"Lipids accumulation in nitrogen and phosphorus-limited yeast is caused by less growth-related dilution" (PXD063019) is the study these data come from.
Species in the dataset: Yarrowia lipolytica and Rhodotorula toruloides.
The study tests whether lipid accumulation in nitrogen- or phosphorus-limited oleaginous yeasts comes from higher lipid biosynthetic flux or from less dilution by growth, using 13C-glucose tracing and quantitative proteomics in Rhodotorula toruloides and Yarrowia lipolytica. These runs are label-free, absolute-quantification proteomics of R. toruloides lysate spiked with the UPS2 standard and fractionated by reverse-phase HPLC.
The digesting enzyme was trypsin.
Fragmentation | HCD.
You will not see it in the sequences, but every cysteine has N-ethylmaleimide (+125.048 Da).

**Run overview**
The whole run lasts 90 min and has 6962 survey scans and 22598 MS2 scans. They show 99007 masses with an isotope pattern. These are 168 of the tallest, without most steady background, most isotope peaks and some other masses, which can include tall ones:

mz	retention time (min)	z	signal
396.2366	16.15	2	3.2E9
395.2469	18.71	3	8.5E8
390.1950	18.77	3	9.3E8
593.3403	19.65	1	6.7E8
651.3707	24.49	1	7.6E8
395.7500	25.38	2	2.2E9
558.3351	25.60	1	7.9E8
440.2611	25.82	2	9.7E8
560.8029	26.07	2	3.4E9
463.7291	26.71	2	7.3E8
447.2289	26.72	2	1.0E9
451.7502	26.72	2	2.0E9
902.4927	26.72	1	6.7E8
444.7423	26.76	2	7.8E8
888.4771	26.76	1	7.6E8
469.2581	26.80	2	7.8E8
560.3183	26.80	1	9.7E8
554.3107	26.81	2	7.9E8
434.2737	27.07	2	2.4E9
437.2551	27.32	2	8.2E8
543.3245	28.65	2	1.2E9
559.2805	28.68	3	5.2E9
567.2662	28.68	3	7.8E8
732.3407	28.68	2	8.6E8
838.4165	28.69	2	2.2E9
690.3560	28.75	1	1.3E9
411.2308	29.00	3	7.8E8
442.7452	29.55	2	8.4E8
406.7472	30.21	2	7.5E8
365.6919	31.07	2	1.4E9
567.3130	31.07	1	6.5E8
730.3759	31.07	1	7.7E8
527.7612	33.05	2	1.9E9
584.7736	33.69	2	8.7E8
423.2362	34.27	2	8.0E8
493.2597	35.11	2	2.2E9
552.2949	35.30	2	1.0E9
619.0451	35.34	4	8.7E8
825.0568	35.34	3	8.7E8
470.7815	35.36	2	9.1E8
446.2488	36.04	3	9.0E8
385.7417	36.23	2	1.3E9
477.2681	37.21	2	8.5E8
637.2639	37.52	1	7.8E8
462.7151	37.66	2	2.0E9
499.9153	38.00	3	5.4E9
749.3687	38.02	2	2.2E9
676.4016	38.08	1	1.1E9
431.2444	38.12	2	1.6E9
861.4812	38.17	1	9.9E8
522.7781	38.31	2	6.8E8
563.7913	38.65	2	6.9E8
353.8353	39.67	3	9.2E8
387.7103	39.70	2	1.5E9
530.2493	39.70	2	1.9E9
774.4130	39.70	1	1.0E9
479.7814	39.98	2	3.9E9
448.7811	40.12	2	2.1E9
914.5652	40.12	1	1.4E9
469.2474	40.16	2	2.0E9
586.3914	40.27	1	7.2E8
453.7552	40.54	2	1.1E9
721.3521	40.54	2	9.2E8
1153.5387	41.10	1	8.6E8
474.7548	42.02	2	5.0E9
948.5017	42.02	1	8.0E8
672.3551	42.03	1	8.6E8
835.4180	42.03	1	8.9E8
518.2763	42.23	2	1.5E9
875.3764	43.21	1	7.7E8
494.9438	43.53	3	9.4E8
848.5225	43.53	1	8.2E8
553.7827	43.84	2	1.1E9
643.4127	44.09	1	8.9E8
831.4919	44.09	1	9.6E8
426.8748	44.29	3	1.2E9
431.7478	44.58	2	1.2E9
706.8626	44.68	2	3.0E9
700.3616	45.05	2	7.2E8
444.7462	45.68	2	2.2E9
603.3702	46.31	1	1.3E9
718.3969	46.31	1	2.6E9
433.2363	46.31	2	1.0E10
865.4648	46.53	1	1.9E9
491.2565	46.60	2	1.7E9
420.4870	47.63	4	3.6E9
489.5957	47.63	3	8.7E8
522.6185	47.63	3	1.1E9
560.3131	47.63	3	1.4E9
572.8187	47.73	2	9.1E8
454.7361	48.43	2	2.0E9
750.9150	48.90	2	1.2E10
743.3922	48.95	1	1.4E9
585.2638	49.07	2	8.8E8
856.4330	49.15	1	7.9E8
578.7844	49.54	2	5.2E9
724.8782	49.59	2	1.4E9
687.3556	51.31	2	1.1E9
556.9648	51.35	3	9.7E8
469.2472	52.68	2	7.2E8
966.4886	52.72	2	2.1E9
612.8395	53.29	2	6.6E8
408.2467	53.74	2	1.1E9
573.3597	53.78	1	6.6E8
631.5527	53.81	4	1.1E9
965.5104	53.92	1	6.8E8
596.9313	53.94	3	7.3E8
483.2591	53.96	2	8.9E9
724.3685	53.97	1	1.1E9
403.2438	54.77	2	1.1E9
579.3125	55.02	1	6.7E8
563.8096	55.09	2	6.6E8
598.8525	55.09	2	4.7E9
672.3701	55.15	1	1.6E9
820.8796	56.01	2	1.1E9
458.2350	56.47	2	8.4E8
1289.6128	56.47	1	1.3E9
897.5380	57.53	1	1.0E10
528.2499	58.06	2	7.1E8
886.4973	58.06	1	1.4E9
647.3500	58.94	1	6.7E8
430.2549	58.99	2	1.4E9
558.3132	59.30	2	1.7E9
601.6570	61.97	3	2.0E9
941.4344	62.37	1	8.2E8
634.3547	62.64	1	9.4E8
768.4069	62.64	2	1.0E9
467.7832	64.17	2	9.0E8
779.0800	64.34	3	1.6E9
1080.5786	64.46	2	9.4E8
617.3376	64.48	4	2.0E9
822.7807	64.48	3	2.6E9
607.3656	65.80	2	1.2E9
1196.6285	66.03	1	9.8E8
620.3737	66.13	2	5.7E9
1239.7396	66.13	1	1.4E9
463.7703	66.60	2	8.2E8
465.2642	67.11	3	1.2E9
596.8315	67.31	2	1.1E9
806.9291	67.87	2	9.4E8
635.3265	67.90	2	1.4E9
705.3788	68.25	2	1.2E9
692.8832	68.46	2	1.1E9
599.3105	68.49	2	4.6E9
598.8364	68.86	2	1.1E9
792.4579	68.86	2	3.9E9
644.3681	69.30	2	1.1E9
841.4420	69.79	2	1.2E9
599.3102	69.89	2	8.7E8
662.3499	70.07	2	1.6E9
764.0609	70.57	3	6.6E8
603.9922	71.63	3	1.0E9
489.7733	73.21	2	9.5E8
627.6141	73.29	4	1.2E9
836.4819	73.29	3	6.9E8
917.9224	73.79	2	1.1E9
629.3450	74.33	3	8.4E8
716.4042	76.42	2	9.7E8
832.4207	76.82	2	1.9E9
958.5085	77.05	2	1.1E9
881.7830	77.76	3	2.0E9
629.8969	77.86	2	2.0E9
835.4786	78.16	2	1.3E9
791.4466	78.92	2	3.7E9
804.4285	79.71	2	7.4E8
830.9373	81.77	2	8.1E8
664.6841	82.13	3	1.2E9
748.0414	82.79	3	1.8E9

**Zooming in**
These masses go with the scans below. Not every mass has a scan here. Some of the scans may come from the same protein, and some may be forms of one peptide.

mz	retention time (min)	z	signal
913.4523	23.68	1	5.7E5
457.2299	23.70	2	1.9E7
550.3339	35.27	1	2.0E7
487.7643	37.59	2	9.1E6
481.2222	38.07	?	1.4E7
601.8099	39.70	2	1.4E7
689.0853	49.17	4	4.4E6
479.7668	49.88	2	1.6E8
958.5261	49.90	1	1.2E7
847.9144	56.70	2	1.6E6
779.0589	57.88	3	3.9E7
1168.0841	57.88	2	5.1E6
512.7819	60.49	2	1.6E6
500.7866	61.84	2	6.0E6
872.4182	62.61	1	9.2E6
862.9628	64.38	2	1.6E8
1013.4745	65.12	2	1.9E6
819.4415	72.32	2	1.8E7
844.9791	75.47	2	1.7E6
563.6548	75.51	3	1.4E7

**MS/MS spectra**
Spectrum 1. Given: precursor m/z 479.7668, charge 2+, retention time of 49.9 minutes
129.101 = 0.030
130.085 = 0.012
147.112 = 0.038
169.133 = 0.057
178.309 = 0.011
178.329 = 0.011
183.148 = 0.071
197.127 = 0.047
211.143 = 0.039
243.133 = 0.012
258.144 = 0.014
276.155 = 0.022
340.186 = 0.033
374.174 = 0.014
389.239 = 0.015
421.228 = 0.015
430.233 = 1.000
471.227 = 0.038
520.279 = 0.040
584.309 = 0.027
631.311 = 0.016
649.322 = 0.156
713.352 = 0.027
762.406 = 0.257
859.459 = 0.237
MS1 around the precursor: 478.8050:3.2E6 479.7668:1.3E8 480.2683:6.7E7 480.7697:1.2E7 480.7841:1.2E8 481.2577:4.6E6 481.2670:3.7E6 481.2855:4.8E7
Candidates, best first:
  VPLEMIEK 99%
Protein: phenylalanine--tRNA ligase (FGENESH: predicted gene_2.491, A0A0K3CE56)
Fragment assignments: 129.10 y1-H2O, 130.09 y1-NH3, 147.11 y1, 169.13 a2, 183.15 int. PL-CO, 197.13 b2, 211.14 int. PL, 243.13 int. LE, 258.14 y2-H2O, 276.16 y2, 340.19 int. PLE, 374.17 int. LEM, 389.24 y3, 421.23 y7-H2O++, 430.23 y7++, 471.23 int. PLEM, 520.28 y4, 584.31 int. PLEMI, 631.31 y5-H2O, 649.32 y5, 713.35 int. PLEMIE, 762.41 y6, 859.46 y7

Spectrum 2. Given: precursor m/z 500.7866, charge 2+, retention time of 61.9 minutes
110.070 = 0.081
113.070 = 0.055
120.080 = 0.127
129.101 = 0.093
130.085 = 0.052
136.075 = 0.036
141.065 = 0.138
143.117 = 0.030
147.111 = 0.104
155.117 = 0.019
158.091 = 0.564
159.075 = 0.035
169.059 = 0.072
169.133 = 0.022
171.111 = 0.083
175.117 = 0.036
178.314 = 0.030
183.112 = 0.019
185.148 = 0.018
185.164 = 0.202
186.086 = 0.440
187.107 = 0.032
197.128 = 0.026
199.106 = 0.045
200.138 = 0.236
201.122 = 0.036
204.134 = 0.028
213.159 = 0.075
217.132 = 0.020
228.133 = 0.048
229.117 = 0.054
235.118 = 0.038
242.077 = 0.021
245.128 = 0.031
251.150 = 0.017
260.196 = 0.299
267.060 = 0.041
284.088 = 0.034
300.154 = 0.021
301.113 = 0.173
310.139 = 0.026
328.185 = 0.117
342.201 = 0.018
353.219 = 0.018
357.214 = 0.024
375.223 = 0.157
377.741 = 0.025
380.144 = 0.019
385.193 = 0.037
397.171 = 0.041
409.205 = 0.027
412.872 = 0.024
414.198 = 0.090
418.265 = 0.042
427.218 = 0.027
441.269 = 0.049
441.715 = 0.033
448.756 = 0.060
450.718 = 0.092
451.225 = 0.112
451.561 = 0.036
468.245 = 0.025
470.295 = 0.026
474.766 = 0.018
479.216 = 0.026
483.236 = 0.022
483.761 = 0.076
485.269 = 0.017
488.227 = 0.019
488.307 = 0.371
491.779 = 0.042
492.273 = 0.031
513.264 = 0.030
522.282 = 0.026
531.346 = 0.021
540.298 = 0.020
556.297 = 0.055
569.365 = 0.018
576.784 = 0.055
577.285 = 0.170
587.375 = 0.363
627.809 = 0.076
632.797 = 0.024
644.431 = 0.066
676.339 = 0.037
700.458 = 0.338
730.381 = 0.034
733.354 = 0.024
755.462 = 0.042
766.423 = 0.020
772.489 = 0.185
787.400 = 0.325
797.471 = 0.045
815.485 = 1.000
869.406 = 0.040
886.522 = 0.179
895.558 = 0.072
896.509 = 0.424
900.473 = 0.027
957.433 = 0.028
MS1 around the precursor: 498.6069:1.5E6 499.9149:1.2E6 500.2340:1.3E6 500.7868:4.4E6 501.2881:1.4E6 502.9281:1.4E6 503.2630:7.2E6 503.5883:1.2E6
Candidates, best first:
  NADLVLDLK 99%
Protein: P-loop containing nucleoside triphosphate hydrolase protein (AAT19DRAFT_11721, A0A2S9ZWE1)
Fragment assignments: 129.10 y1-H2O, 130.09 y1-NH3, 147.11 y1, 158.09 a2, 169.06 b2-NH3, 185.16 int. LV-CO, 186.09 b2, 201.12 int. DL-CO, 213.16 int. LV, 229.12 int. DL, 260.20 y2, 284.09 b3-NH3, 300.15 int. ADL, 301.11 b3, 328.19 int. DLV, 342.20 int. LDL, 357.21 y3-H2O, 375.22 y3, 397.17 b4-NH3, 414.20 b4, 441.27 int. DLVL, 470.30 y4-H2O, 485.27 a5, 488.31 y4, 491.78 p-H2O++, 492.27 p-NH3++, 513.26 b5, 569.37 y5-H2O, 587.38 y5, 700.46 y6, 797.47 y7-H2O, 815.49 y7, 886.52 y8

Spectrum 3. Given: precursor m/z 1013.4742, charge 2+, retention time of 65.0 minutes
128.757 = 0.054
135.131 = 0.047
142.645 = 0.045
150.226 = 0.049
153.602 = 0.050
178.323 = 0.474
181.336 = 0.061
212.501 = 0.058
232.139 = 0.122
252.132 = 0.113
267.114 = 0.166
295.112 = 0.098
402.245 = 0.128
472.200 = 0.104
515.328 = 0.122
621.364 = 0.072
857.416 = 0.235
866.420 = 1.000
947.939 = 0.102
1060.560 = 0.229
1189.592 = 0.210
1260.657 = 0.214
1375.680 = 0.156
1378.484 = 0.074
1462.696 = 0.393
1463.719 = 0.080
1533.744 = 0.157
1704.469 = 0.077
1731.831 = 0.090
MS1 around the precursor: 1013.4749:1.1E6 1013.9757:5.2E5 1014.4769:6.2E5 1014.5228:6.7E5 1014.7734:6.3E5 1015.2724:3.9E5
Candidates, best first:
  MYPTASDAETDTEVLGIGR 99%
Protein: Acyl-protein thioesterase 1 (FGENESH: predicted gene_3.666, A0A0K3C9E5)
Fragment assignments: 232.14 y2, 267.11 a2, 295.11 b2, 402.25 y4, 472.20 int. PTASD, 515.33 y5, 857.42 y17-H2O++, 866.42 y17++, 947.94 y18++, 1060.56 y10, 1189.59 y11, 1260.66 y12, 1375.68 y13, 1462.70 y14, 1533.74 y15, 1731.83 y17

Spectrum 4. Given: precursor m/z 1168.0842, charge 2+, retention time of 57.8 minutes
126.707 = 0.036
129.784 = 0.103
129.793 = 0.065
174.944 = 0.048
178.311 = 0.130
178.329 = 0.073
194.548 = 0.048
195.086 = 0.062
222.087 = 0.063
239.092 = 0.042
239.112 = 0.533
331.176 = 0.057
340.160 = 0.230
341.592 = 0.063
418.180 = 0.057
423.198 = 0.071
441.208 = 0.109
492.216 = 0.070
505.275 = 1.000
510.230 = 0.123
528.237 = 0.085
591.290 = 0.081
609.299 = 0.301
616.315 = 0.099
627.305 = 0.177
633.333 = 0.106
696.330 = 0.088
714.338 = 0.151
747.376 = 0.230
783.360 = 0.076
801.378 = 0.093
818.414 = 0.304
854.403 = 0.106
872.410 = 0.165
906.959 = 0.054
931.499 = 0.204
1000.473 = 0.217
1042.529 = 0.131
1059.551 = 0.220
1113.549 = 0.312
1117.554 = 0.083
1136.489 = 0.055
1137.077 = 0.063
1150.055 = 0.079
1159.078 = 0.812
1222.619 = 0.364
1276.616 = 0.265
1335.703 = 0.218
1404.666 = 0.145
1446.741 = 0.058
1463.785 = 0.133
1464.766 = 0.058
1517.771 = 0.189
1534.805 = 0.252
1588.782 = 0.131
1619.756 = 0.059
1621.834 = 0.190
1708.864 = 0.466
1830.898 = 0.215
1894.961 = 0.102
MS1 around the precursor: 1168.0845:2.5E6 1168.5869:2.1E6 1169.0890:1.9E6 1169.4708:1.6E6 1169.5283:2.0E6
Candidates, best first:
  THTTSVSSAQLYQLANQPGGFK 99%
Protein: phenylalanine--tRNA ligase (FGENESH: predicted gene_2.491, A0A0K3CE56)
Fragment assignments: 239.11 b2, 340.16 b3, 423.20 b4-H2O, 441.21 b4, 505.28 y5, 510.23 b5-H2O, 528.24 b5, 609.30 b6-H2O, 616.32 y6-NH3, 627.31 b6, 633.33 y6, 696.33 b7-H2O, 714.34 b7, 747.38 y7, 783.36 b8-H2O, 801.38 b8, 818.41 y8, 854.40 b9-H2O, 872.41 b9, 931.50 y9, 1000.47 b10, 1042.53 y10-NH3, 1059.55 y10, 1113.55 b11, 1117.55 y21++, 1159.08 p-H2O++, 1222.62 y11, 1276.62 b12, 1335.70 y12, 1404.67 b13, 1446.74 y13-NH3, 1517.77 b14, 1534.81 y14, 1588.78 b15, 1621.83 y15, 1708.86 y16, 1830.90 b17, 1894.96 y18

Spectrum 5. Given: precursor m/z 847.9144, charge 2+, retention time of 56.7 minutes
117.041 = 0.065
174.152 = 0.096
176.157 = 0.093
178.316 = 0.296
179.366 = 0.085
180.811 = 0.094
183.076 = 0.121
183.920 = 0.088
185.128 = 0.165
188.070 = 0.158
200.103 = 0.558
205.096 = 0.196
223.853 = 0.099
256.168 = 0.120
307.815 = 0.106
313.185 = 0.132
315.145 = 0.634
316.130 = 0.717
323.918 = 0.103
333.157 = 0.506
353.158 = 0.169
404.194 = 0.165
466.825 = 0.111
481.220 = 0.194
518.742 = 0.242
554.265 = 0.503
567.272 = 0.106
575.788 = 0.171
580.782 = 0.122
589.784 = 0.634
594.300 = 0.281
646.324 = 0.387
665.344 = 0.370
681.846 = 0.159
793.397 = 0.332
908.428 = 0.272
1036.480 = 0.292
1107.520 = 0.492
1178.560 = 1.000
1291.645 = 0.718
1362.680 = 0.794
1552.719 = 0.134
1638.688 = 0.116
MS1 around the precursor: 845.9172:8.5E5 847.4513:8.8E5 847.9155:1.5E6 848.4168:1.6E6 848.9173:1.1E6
Candidates, best first:
  SQHQLAQDQAALAQW 99%
Protein: P-loop containing nucleoside triphosphate hydrolase protein (AAT19DRAFT_11721, A0A2S9ZWE1)
Fragment assignments: 185.13 int. LA, 200.10 int. AQ, 205.10 y1, 256.17 int. AAL, 315.15 y2-H2O, 316.13 y2-NH3, 333.16 y2, 353.16 b3, 404.19 y3, 481.22 b4, 518.74 b9++, 554.27 b10++, 580.78 b11-H2O++, 589.78 b11++, 594.30 b5, 646.32 b12++, 665.34 b6, 681.85 b13++, 793.40 b7, 908.43 b8, 1036.48 b9, 1107.52 b10, 1178.56 b11, 1291.65 b12, 1362.68 b13

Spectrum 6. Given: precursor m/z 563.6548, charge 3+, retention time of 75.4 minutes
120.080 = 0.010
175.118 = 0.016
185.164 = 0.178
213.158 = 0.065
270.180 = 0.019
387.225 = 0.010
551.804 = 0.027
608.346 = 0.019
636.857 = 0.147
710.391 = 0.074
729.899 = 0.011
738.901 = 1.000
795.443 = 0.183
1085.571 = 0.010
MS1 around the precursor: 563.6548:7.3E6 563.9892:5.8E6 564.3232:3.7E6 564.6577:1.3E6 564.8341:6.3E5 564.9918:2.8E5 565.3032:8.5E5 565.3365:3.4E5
Candidates, best first:
  VLGFGLSLERPTMIR 99%
Protein: phenylalanine--tRNA ligase (FGENESH: predicted gene_2.491, A0A0K3CE56)
Fragment assignments: 120.08 imm. F, 175.12 y1, 185.16 a2, 213.16 b2, 270.18 b3, 387.23 y6++, 551.80 y9++, 608.35 y10++, 636.86 y11++, 710.39 y12++, 729.90 y13-H2O++, 738.90 y13++, 795.44 y14++, 1085.57 y9-NH3

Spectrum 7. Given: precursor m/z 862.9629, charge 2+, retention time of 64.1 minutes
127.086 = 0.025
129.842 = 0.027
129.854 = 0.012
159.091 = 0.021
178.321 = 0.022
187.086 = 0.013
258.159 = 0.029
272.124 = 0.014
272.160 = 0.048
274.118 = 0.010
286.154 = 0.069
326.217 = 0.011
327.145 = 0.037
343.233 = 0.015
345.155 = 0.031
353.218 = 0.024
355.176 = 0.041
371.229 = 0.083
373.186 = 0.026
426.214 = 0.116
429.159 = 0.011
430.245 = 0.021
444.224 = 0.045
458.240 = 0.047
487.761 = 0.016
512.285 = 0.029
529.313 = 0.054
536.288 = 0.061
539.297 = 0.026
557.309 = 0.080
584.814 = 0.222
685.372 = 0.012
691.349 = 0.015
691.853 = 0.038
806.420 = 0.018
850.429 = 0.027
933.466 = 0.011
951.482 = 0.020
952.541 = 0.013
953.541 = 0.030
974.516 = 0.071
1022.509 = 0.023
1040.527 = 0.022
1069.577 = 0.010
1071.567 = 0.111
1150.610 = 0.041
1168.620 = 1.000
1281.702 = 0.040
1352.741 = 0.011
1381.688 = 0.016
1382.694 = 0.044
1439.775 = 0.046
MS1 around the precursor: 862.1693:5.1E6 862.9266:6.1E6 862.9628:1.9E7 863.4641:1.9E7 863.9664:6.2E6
Candidates, best first:
  VWSALPPPASETGLTAK 90%
Protein: phenylalanine--tRNA ligase (FGENESH: predicted gene_2.491, A0A0K3CE56)
Fragment assignments: 159.09 imm. W, 258.16 a2, 272.16 int. SAL, 274.12 int. WS, 286.15 b2, 327.15 int. WSA-H2O, 345.16 int. WSA, 355.18 b3-H2O, 373.19 b3, 426.21 b4-H2O, 444.22 b4, 458.24 int. WSAL, 487.76 y10++, 529.31 a5, 536.29 y11++, 539.30 b5-H2O, 557.31 b5, 584.81 y12++, 806.42 y8, 974.52 y10, 1071.57 y11, 1150.61 y12-H2O, 1168.62 y12, 1281.70 y13, 1352.74 y14, 1439.78 y15

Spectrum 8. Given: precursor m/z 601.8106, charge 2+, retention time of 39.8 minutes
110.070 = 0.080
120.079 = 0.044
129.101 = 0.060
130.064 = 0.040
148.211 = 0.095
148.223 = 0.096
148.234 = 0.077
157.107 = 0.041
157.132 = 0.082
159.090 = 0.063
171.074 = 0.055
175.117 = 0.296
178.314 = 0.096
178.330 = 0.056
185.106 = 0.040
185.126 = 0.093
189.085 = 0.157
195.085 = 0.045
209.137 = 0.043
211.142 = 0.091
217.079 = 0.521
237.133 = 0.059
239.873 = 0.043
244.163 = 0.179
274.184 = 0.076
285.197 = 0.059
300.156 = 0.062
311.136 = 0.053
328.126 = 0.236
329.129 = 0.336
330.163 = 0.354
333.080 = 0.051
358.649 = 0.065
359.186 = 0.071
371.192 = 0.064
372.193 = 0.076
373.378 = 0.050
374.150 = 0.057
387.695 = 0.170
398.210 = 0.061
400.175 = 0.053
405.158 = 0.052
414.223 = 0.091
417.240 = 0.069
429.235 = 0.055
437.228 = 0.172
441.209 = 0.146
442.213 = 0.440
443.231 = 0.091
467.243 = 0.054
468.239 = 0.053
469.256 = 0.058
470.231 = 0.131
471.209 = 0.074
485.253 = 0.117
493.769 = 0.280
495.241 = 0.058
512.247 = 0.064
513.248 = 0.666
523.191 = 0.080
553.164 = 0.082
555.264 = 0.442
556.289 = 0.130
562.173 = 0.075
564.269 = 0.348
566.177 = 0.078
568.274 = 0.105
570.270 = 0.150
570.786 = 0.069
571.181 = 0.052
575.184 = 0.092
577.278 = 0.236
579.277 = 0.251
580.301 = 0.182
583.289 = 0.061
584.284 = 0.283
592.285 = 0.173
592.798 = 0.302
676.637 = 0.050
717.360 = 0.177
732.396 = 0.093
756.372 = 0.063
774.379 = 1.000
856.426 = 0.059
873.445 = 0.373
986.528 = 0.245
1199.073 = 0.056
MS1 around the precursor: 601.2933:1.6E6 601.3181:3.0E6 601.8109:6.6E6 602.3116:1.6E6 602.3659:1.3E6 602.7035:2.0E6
Candidates, best first:
  SELVGHYLER 99%
Protein: Proteophosphoglycan 5 (AAT19DRAFT_13999, A0A2T0AAE3)
Fragment assignments: 110.07 imm. H, 157.11 y1-H2O, 175.12 y1, 189.09 a2, 217.08 b2, 330.16 b3, 359.19 y5++, 387.70 y6++, 417.24 y3, 429.24 b4, 437.23 y7++, 468.24 b5-H2O, 485.25 y8-NH3++, 493.77 y8++, 580.30 y4, 592.80 p-H2O++, 717.36 y5, 756.37 y6-H2O, 774.38 y6, 856.43 y7-NH3, 873.45 y7, 986.53 y8

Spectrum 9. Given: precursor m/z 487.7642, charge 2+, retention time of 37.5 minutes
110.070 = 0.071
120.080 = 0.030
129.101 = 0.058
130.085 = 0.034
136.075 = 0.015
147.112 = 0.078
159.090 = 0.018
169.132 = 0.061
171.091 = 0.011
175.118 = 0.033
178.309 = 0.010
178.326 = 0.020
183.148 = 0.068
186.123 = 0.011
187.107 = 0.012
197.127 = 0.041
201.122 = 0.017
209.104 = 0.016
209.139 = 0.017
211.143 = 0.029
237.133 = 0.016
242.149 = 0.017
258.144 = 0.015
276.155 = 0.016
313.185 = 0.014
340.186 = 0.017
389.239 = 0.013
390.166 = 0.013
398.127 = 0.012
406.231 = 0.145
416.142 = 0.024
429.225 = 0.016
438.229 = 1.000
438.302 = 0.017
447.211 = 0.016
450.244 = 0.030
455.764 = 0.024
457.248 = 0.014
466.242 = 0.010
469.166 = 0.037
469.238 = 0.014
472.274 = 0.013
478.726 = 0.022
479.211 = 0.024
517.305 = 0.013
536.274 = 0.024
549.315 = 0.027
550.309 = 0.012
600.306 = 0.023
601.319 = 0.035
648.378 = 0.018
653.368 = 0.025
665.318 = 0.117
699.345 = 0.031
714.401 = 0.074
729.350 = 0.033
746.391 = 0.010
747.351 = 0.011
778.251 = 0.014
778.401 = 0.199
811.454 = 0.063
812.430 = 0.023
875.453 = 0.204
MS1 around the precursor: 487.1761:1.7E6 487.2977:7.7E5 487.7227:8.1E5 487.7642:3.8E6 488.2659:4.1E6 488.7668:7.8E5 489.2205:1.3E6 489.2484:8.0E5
Relative to scan 1, the neutral mass is about 15.99 Da heavier. Recurring here: scan 1's b2, y1, y2 and y3. Moved by the same mass, divided by the ion's charge: scan 1's y4 to 536.27, y5 to 665.32, y6 to 778.40, y7 to 875.45, y7++ to 438.23.
Candidates, best first:
  VPLEM(ox)IEK 99%
Protein: phenylalanine--tRNA ligase (FGENESH: predicted gene_2.491, A0A0K3CE56)
Fragment assignments: 129.10 y1-H2O, 130.09 y1-NH3, 147.11 y1, 169.13 a2, 183.15 int. PL-CO, 197.13 b2, 211.14 int. PL, 258.14 y2-H2O, 276.16 y2, 340.19 int. PLE, 389.24 y3, 390.17 int. LEM(ox), 406.23 y7-CH4SO++, 429.23 y7-H2O++, 438.23 y7++, 455.76 p-CH4SO++, 472.27 y4-CH4SO, 536.27 y4, 600.31 int. PLEM(ox)I, 601.32 y5-CH4SO, 665.32 y5, 714.40 y6-CH4SO, 729.35 int. PLEM(ox)IE, 778.40 y6, 811.45 y7-CH4SO, 875.45 y7

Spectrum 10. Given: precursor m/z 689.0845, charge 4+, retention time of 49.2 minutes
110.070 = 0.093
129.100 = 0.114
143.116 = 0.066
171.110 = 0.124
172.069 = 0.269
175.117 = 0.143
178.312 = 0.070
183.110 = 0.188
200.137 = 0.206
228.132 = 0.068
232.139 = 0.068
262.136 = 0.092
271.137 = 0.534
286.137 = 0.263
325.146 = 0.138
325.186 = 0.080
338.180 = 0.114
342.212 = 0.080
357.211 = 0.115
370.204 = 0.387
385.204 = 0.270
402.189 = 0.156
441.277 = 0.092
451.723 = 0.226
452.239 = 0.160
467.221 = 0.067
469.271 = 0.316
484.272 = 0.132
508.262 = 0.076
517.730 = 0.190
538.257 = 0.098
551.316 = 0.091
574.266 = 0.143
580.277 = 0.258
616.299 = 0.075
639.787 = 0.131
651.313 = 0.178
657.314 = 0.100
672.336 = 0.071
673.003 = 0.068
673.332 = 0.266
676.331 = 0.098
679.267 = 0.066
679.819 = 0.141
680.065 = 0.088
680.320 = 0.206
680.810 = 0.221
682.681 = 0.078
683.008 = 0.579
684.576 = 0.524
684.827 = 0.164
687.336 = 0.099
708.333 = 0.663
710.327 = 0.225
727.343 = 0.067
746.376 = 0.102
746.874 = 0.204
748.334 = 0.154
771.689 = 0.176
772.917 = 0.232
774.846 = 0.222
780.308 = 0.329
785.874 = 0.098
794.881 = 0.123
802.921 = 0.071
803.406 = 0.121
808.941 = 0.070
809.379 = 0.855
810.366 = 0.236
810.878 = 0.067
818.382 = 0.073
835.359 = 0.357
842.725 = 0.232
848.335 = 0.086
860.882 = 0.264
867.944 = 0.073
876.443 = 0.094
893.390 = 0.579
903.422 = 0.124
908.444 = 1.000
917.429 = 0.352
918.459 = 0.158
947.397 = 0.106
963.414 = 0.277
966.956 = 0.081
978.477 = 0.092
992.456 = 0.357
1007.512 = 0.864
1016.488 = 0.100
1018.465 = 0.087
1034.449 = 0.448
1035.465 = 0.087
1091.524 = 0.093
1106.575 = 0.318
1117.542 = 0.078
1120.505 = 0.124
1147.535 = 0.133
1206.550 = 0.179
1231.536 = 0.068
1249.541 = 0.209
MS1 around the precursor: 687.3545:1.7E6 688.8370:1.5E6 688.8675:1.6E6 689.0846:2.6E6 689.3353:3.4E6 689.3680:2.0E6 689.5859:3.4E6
Candidates, best first:
  QVNVDQHVLTAEGSQIAQSGSHEYR 99%
Protein: phenylalanine--tRNA ligase (FGENESH: predicted gene_2.491, A0A0K3CE56)
Fragment assignments: 110.07 imm. H, 175.12 y1, 200.14 a2, 228.13 b2, 325.15 b3-NH3, 338.18 y2, 402.19 b7-H2O++, 451.72 b8-H2O++, 467.22 y3, 508.26 b9-H2O++, 517.73 y9++, 538.26 b5-H2O, 574.27 y16+++, 684.58 p-H2O++++, 684.83 p-NH3++++, 687.34 b13-H2O++, 710.33 y13++, 748.33 y6, 771.69 y21+++, 774.85 y14++, 794.88 b15-H2O++, 810.37 y15++, 835.36 y7, 842.73 y23+++, 860.88 y16++, 903.42 b8-NH3, 917.43 y17++, 963.41 y8, 966.96 y18++, 1034.45 y9, 1117.54 b10-NH3, 1147.54 y10, 1206.55 y22++

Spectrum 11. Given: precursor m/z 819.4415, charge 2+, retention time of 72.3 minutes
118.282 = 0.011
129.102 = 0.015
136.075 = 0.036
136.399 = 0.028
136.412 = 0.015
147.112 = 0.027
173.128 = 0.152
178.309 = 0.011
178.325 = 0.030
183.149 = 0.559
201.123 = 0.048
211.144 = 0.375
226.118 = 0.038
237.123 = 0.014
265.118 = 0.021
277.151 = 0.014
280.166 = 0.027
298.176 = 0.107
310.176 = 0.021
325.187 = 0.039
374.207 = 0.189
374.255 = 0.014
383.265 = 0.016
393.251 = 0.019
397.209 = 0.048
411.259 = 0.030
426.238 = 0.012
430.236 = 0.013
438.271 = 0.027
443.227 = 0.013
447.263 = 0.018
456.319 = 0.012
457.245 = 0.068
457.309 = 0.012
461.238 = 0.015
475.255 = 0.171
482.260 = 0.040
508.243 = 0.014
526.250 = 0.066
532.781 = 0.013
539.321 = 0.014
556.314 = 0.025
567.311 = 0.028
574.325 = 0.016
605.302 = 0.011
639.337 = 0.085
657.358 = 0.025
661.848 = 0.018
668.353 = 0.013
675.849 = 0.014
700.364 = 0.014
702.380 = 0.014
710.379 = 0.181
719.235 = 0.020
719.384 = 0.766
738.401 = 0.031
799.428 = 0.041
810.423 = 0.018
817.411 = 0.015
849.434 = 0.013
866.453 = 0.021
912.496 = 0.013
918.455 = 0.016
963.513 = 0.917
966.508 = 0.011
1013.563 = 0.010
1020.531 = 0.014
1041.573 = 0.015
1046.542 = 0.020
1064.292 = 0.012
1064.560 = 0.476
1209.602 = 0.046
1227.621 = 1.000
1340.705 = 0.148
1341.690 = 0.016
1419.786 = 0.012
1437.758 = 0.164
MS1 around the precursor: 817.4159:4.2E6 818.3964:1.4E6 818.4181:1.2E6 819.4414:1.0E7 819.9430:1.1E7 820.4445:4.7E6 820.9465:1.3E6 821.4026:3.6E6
Candidates, best first:
  SLPIYTPQVIESYK 99%
Protein: P-loop containing nucleoside triphosphate hydrolase protein (AAT19DRAFT_11721, A0A2S9ZWE1)
Fragment assignments: 129.10 y1-H2O, 136.08 imm. Y, 147.11 y1, 173.13 a2, 183.15 int. LP-CO, 201.12 b2, 211.14 int. LP, 226.12 int. PQ, 237.12 int. YT-CO, 265.12 int. YT, 280.17 b3-H2O, 298.18 b3, 310.18 y2, 325.19 int. PQV, 374.21 int. PIY, 383.27 a4, 393.25 b4-H2O, 397.21 y3, 411.26 b4, 438.27 int. PQVI, 475.26 int. PIYT, 482.26 y8++, 508.24 y4-H2O, 526.25 y4, 532.78 y9++, 556.31 b5-H2O, 567.31 int. PQVIE, 574.33 b5, 639.34 y5, 657.36 b6-H2O, 661.85 y11-H2O++, 700.36 int. PIYTPQ, 710.38 y12-H2O++, 719.38 y12++, 738.40 y6, 849.43 y7-NH3, 866.45 y7, 963.51 y8, 1046.54 y9-H2O, 1064.56 y9, 1209.60 y10-H2O, 1227.62 y10, 1340.71 y11, 1437.76 y12

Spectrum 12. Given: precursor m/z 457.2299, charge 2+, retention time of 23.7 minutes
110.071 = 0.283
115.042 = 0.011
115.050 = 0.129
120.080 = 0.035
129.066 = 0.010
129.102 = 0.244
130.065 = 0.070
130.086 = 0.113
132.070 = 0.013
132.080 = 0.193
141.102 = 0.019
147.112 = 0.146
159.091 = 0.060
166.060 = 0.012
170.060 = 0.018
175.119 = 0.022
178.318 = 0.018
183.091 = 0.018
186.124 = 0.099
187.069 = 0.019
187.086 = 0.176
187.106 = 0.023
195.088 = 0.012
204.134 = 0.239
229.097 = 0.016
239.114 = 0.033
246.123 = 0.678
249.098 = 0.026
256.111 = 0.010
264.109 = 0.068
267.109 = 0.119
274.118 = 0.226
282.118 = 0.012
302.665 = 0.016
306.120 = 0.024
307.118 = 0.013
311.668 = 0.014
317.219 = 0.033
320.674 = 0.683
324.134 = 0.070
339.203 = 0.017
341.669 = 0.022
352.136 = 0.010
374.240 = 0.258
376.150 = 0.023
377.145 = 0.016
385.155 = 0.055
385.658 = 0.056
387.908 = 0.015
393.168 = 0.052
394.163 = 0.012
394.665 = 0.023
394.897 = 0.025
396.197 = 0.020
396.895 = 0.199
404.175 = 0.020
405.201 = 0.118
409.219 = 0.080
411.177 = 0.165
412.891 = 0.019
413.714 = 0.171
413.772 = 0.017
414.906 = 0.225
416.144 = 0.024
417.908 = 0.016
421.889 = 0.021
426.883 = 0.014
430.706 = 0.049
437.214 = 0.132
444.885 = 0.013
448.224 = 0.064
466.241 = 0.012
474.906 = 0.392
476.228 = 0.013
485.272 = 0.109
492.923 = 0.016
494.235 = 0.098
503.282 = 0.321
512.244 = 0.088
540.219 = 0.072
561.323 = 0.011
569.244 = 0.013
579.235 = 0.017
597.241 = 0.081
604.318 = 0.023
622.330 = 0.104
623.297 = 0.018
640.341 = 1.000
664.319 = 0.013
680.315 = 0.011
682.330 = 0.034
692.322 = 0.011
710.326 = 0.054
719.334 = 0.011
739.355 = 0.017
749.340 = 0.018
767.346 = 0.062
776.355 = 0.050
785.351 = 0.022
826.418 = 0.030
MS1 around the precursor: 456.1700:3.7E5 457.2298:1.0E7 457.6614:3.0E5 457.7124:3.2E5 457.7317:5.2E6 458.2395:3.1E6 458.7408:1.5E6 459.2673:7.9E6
Candidates, best first:
  SWHEGLGK 99%
Protein: phenylalanine--tRNA ligase (FGENESH: predicted gene_2.491, A0A0K3CE56)
Fragment assignments: 110.07 imm. H, 129.10 y1-H2O, 130.09 y1-NH3, 147.11 y1, 159.09 imm. W, 186.12 y2-H2O, 187.11 y2-NH3, 204.13 y2, 239.11 int. HE-CO, 246.12 a2, 249.10 int. HE-H2O, 256.11 b2-H2O, 267.11 int. HE, 274.12 b2, 311.67 y6-H2O++, 317.22 y3, 320.67 y6++, 374.24 y4, 393.17 b3-H2O, 405.20 y7-NH3++, 411.18 b3, 413.71 y7++, 437.21 int. HEGL, 448.22 p-H2O++, 485.27 y5-H2O, 503.28 y5, 540.22 b4, 569.24 a5, 579.24 b5-H2O, 597.24 b5, 622.33 y6-H2O, 640.34 y6, 682.33 a6, 710.33 b6, 739.36 a7, 749.34 b7-H2O, 767.35 b7, 826.42 y7

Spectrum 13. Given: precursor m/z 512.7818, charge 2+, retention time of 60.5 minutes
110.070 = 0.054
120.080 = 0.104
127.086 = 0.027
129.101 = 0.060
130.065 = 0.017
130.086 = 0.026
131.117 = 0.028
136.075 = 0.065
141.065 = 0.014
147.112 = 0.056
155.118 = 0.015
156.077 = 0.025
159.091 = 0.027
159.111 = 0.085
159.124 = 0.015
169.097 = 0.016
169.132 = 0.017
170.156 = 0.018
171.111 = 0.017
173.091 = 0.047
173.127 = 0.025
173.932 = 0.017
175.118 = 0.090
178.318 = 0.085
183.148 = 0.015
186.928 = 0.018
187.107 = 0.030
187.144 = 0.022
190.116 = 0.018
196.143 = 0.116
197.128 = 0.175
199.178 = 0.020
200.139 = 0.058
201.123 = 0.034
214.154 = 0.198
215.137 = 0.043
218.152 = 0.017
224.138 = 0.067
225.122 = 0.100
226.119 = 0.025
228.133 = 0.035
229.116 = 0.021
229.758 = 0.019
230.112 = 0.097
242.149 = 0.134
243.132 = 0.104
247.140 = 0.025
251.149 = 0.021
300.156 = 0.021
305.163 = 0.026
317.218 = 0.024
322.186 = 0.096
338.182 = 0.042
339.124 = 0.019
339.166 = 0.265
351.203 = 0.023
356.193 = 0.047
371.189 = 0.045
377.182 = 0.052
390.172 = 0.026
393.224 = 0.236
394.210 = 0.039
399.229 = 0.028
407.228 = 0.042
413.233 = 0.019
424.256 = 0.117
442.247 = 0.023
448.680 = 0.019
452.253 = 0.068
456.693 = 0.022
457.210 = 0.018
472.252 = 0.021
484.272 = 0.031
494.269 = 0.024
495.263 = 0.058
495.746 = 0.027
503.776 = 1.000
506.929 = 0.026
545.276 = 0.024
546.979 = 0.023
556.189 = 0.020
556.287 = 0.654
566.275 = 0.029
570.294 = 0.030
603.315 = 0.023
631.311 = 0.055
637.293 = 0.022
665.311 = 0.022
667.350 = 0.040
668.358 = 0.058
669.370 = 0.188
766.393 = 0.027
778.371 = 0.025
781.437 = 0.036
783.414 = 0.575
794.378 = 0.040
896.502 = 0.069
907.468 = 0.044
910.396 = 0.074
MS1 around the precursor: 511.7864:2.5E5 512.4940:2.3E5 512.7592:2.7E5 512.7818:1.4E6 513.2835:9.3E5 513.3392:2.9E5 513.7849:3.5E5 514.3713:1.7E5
Candidates, best first:
  QLNIYAFR 99%
Protein: RHTO0S11e03246g1_1 (RHTO0S_11e03246g, A0A061B8I6)
Fragment assignments: 120.08 imm. F, 136.08 imm. Y, 175.12 y1, 200.14 int. LN-CO, 214.15 a2, 224.14 b2-H2O, 225.12 b2-NH3, 228.13 int. LN, 242.15 b2, 305.16 y2-NH3, 322.19 y2, 338.18 b3-H2O, 339.17 b3-NH3, 356.19 b3, 393.22 y3, 452.25 b4-NH3, 495.26 int. IYAF, 503.78 p-H2O++, 556.29 y4, 669.37 y5, 766.39 y6-NH3, 783.41 y6, 896.50 y7

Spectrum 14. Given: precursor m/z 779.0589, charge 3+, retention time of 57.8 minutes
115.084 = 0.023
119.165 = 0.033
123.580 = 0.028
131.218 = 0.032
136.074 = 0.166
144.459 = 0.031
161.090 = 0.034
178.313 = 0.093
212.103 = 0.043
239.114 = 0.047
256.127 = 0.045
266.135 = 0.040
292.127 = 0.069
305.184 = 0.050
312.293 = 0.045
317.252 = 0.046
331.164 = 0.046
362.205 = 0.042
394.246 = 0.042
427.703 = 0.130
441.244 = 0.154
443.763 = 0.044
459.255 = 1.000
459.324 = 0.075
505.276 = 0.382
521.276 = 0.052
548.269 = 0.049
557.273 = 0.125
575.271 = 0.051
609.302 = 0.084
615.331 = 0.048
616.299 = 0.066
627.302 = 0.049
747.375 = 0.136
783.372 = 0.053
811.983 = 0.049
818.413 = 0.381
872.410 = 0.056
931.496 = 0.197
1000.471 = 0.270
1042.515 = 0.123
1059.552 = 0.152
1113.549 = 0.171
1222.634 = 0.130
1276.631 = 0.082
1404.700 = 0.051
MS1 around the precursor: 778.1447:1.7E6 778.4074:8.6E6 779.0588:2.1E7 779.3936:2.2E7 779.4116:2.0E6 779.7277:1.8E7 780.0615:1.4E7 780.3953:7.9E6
Same neutral mass as scan 4, in a different charge state and at about the same time. Shared peaks include that scan's b11, b12, y5, y7, y8, y9, y10 and y11.
Candidates, best first:
  THTTSVSSAQLYQLANQPGGFK 90%
Protein: phenylalanine--tRNA ligase (FGENESH: predicted gene_2.491, A0A0K3CE56)
Fragment assignments: 136.07 imm. Y, 212.10 b4-H2O++, 239.11 b2, 292.13 int. YQ, 427.70 b9-H2O++, 505.28 y5, 548.27 b11-H2O++, 557.27 b11++, 609.30 b6-H2O, 616.30 y6-NH3, 627.30 b6, 747.38 y7, 783.37 b8-H2O, 818.41 y8, 872.41 b9, 931.50 y9, 1000.47 b10, 1042.52 y10-NH3, 1059.55 y10, 1113.55 b11, 1222.63 y11, 1276.63 b12, 1404.70 b13

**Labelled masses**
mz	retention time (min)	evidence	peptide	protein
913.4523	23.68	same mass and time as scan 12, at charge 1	SWHEGLGK	phenylalanine--tRNA ligase (A0A0K3CE56)
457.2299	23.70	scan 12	SWHEGLGK	phenylalanine--tRNA ligase (A0A0K3CE56)
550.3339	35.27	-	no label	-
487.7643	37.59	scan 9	VPLEM(ox)IEK	phenylalanine--tRNA ligase (A0A0K3CE56)
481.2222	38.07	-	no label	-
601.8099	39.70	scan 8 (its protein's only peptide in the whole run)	SELVGHYLER	Proteophosphoglycan 5 (A0A2T0AAE3) (rests on one peptide)
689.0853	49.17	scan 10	QVNVDQHVLTAEGSQIAQSGSHEYR	phenylalanine--tRNA ligase (A0A0K3CE56)
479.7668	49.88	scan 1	VPLEMIEK	phenylalanine--tRNA ligase (A0A0K3CE56)
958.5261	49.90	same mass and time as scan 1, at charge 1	VPLEMIEK	phenylalanine--tRNA ligase (A0A0K3CE56)
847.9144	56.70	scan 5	SQHQLAQDQAALAQW	P-loop containing nucleoside triphosphate hydrolase protein (A0A2S9ZWE1)
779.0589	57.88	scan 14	THTTSVSSAQLYQLANQPGGFK	phenylalanine--tRNA ligase (A0A0K3CE56)
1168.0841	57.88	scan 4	THTTSVSSAQLYQLANQPGGFK	phenylalanine--tRNA ligase (A0A0K3CE56)
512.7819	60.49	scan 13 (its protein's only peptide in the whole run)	QLNIYAFR	RHTO0S11e03246g1_1 (A0A061B8I6) (rests on one peptide)
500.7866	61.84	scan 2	NADLVLDLK	P-loop containing nucleoside triphosphate hydrolase protein (A0A2S9ZWE1)
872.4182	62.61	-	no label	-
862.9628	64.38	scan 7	VWSALPPPASETGLTAK	phenylalanine--tRNA ligase (A0A0K3CE56)
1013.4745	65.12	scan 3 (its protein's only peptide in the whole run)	MYPTASDAETDTEVLGIGR	Acyl-protein thioesterase 1 (A0A0K3C9E5) (rests on one peptide)
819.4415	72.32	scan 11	SLPIYTPQVIESYK	P-loop containing nucleoside triphosphate hydrolase protein (A0A2S9ZWE1)
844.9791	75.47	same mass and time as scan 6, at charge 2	VLGFGLSLERPTMIR	phenylalanine--tRNA ligase (A0A0K3CE56)
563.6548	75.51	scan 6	VLGFGLSLERPTMIR	phenylalanine--tRNA ligase (A0A0K3CE56)

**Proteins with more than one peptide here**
- Scans 1, 4, 6, 7, 9, 10, 12 and 14: 6 peptides of phenylalanine--tRNA ligase (FGENESH: predicted gene_2.491, A0A0K3CE56). These scans cover residues 82-123, 354-375, 450-457, 483-497 and 511-518 of its 524 residues.
- Scans 2, 5 and 11: 3 peptides of P-loop containing nucleoside triphosphate hydrolase protein (AAT19DRAFT_11721, A0A2S9ZWE1). These scans cover residues 11-25, 127-140 and 1029-1037 of its 1638 residues.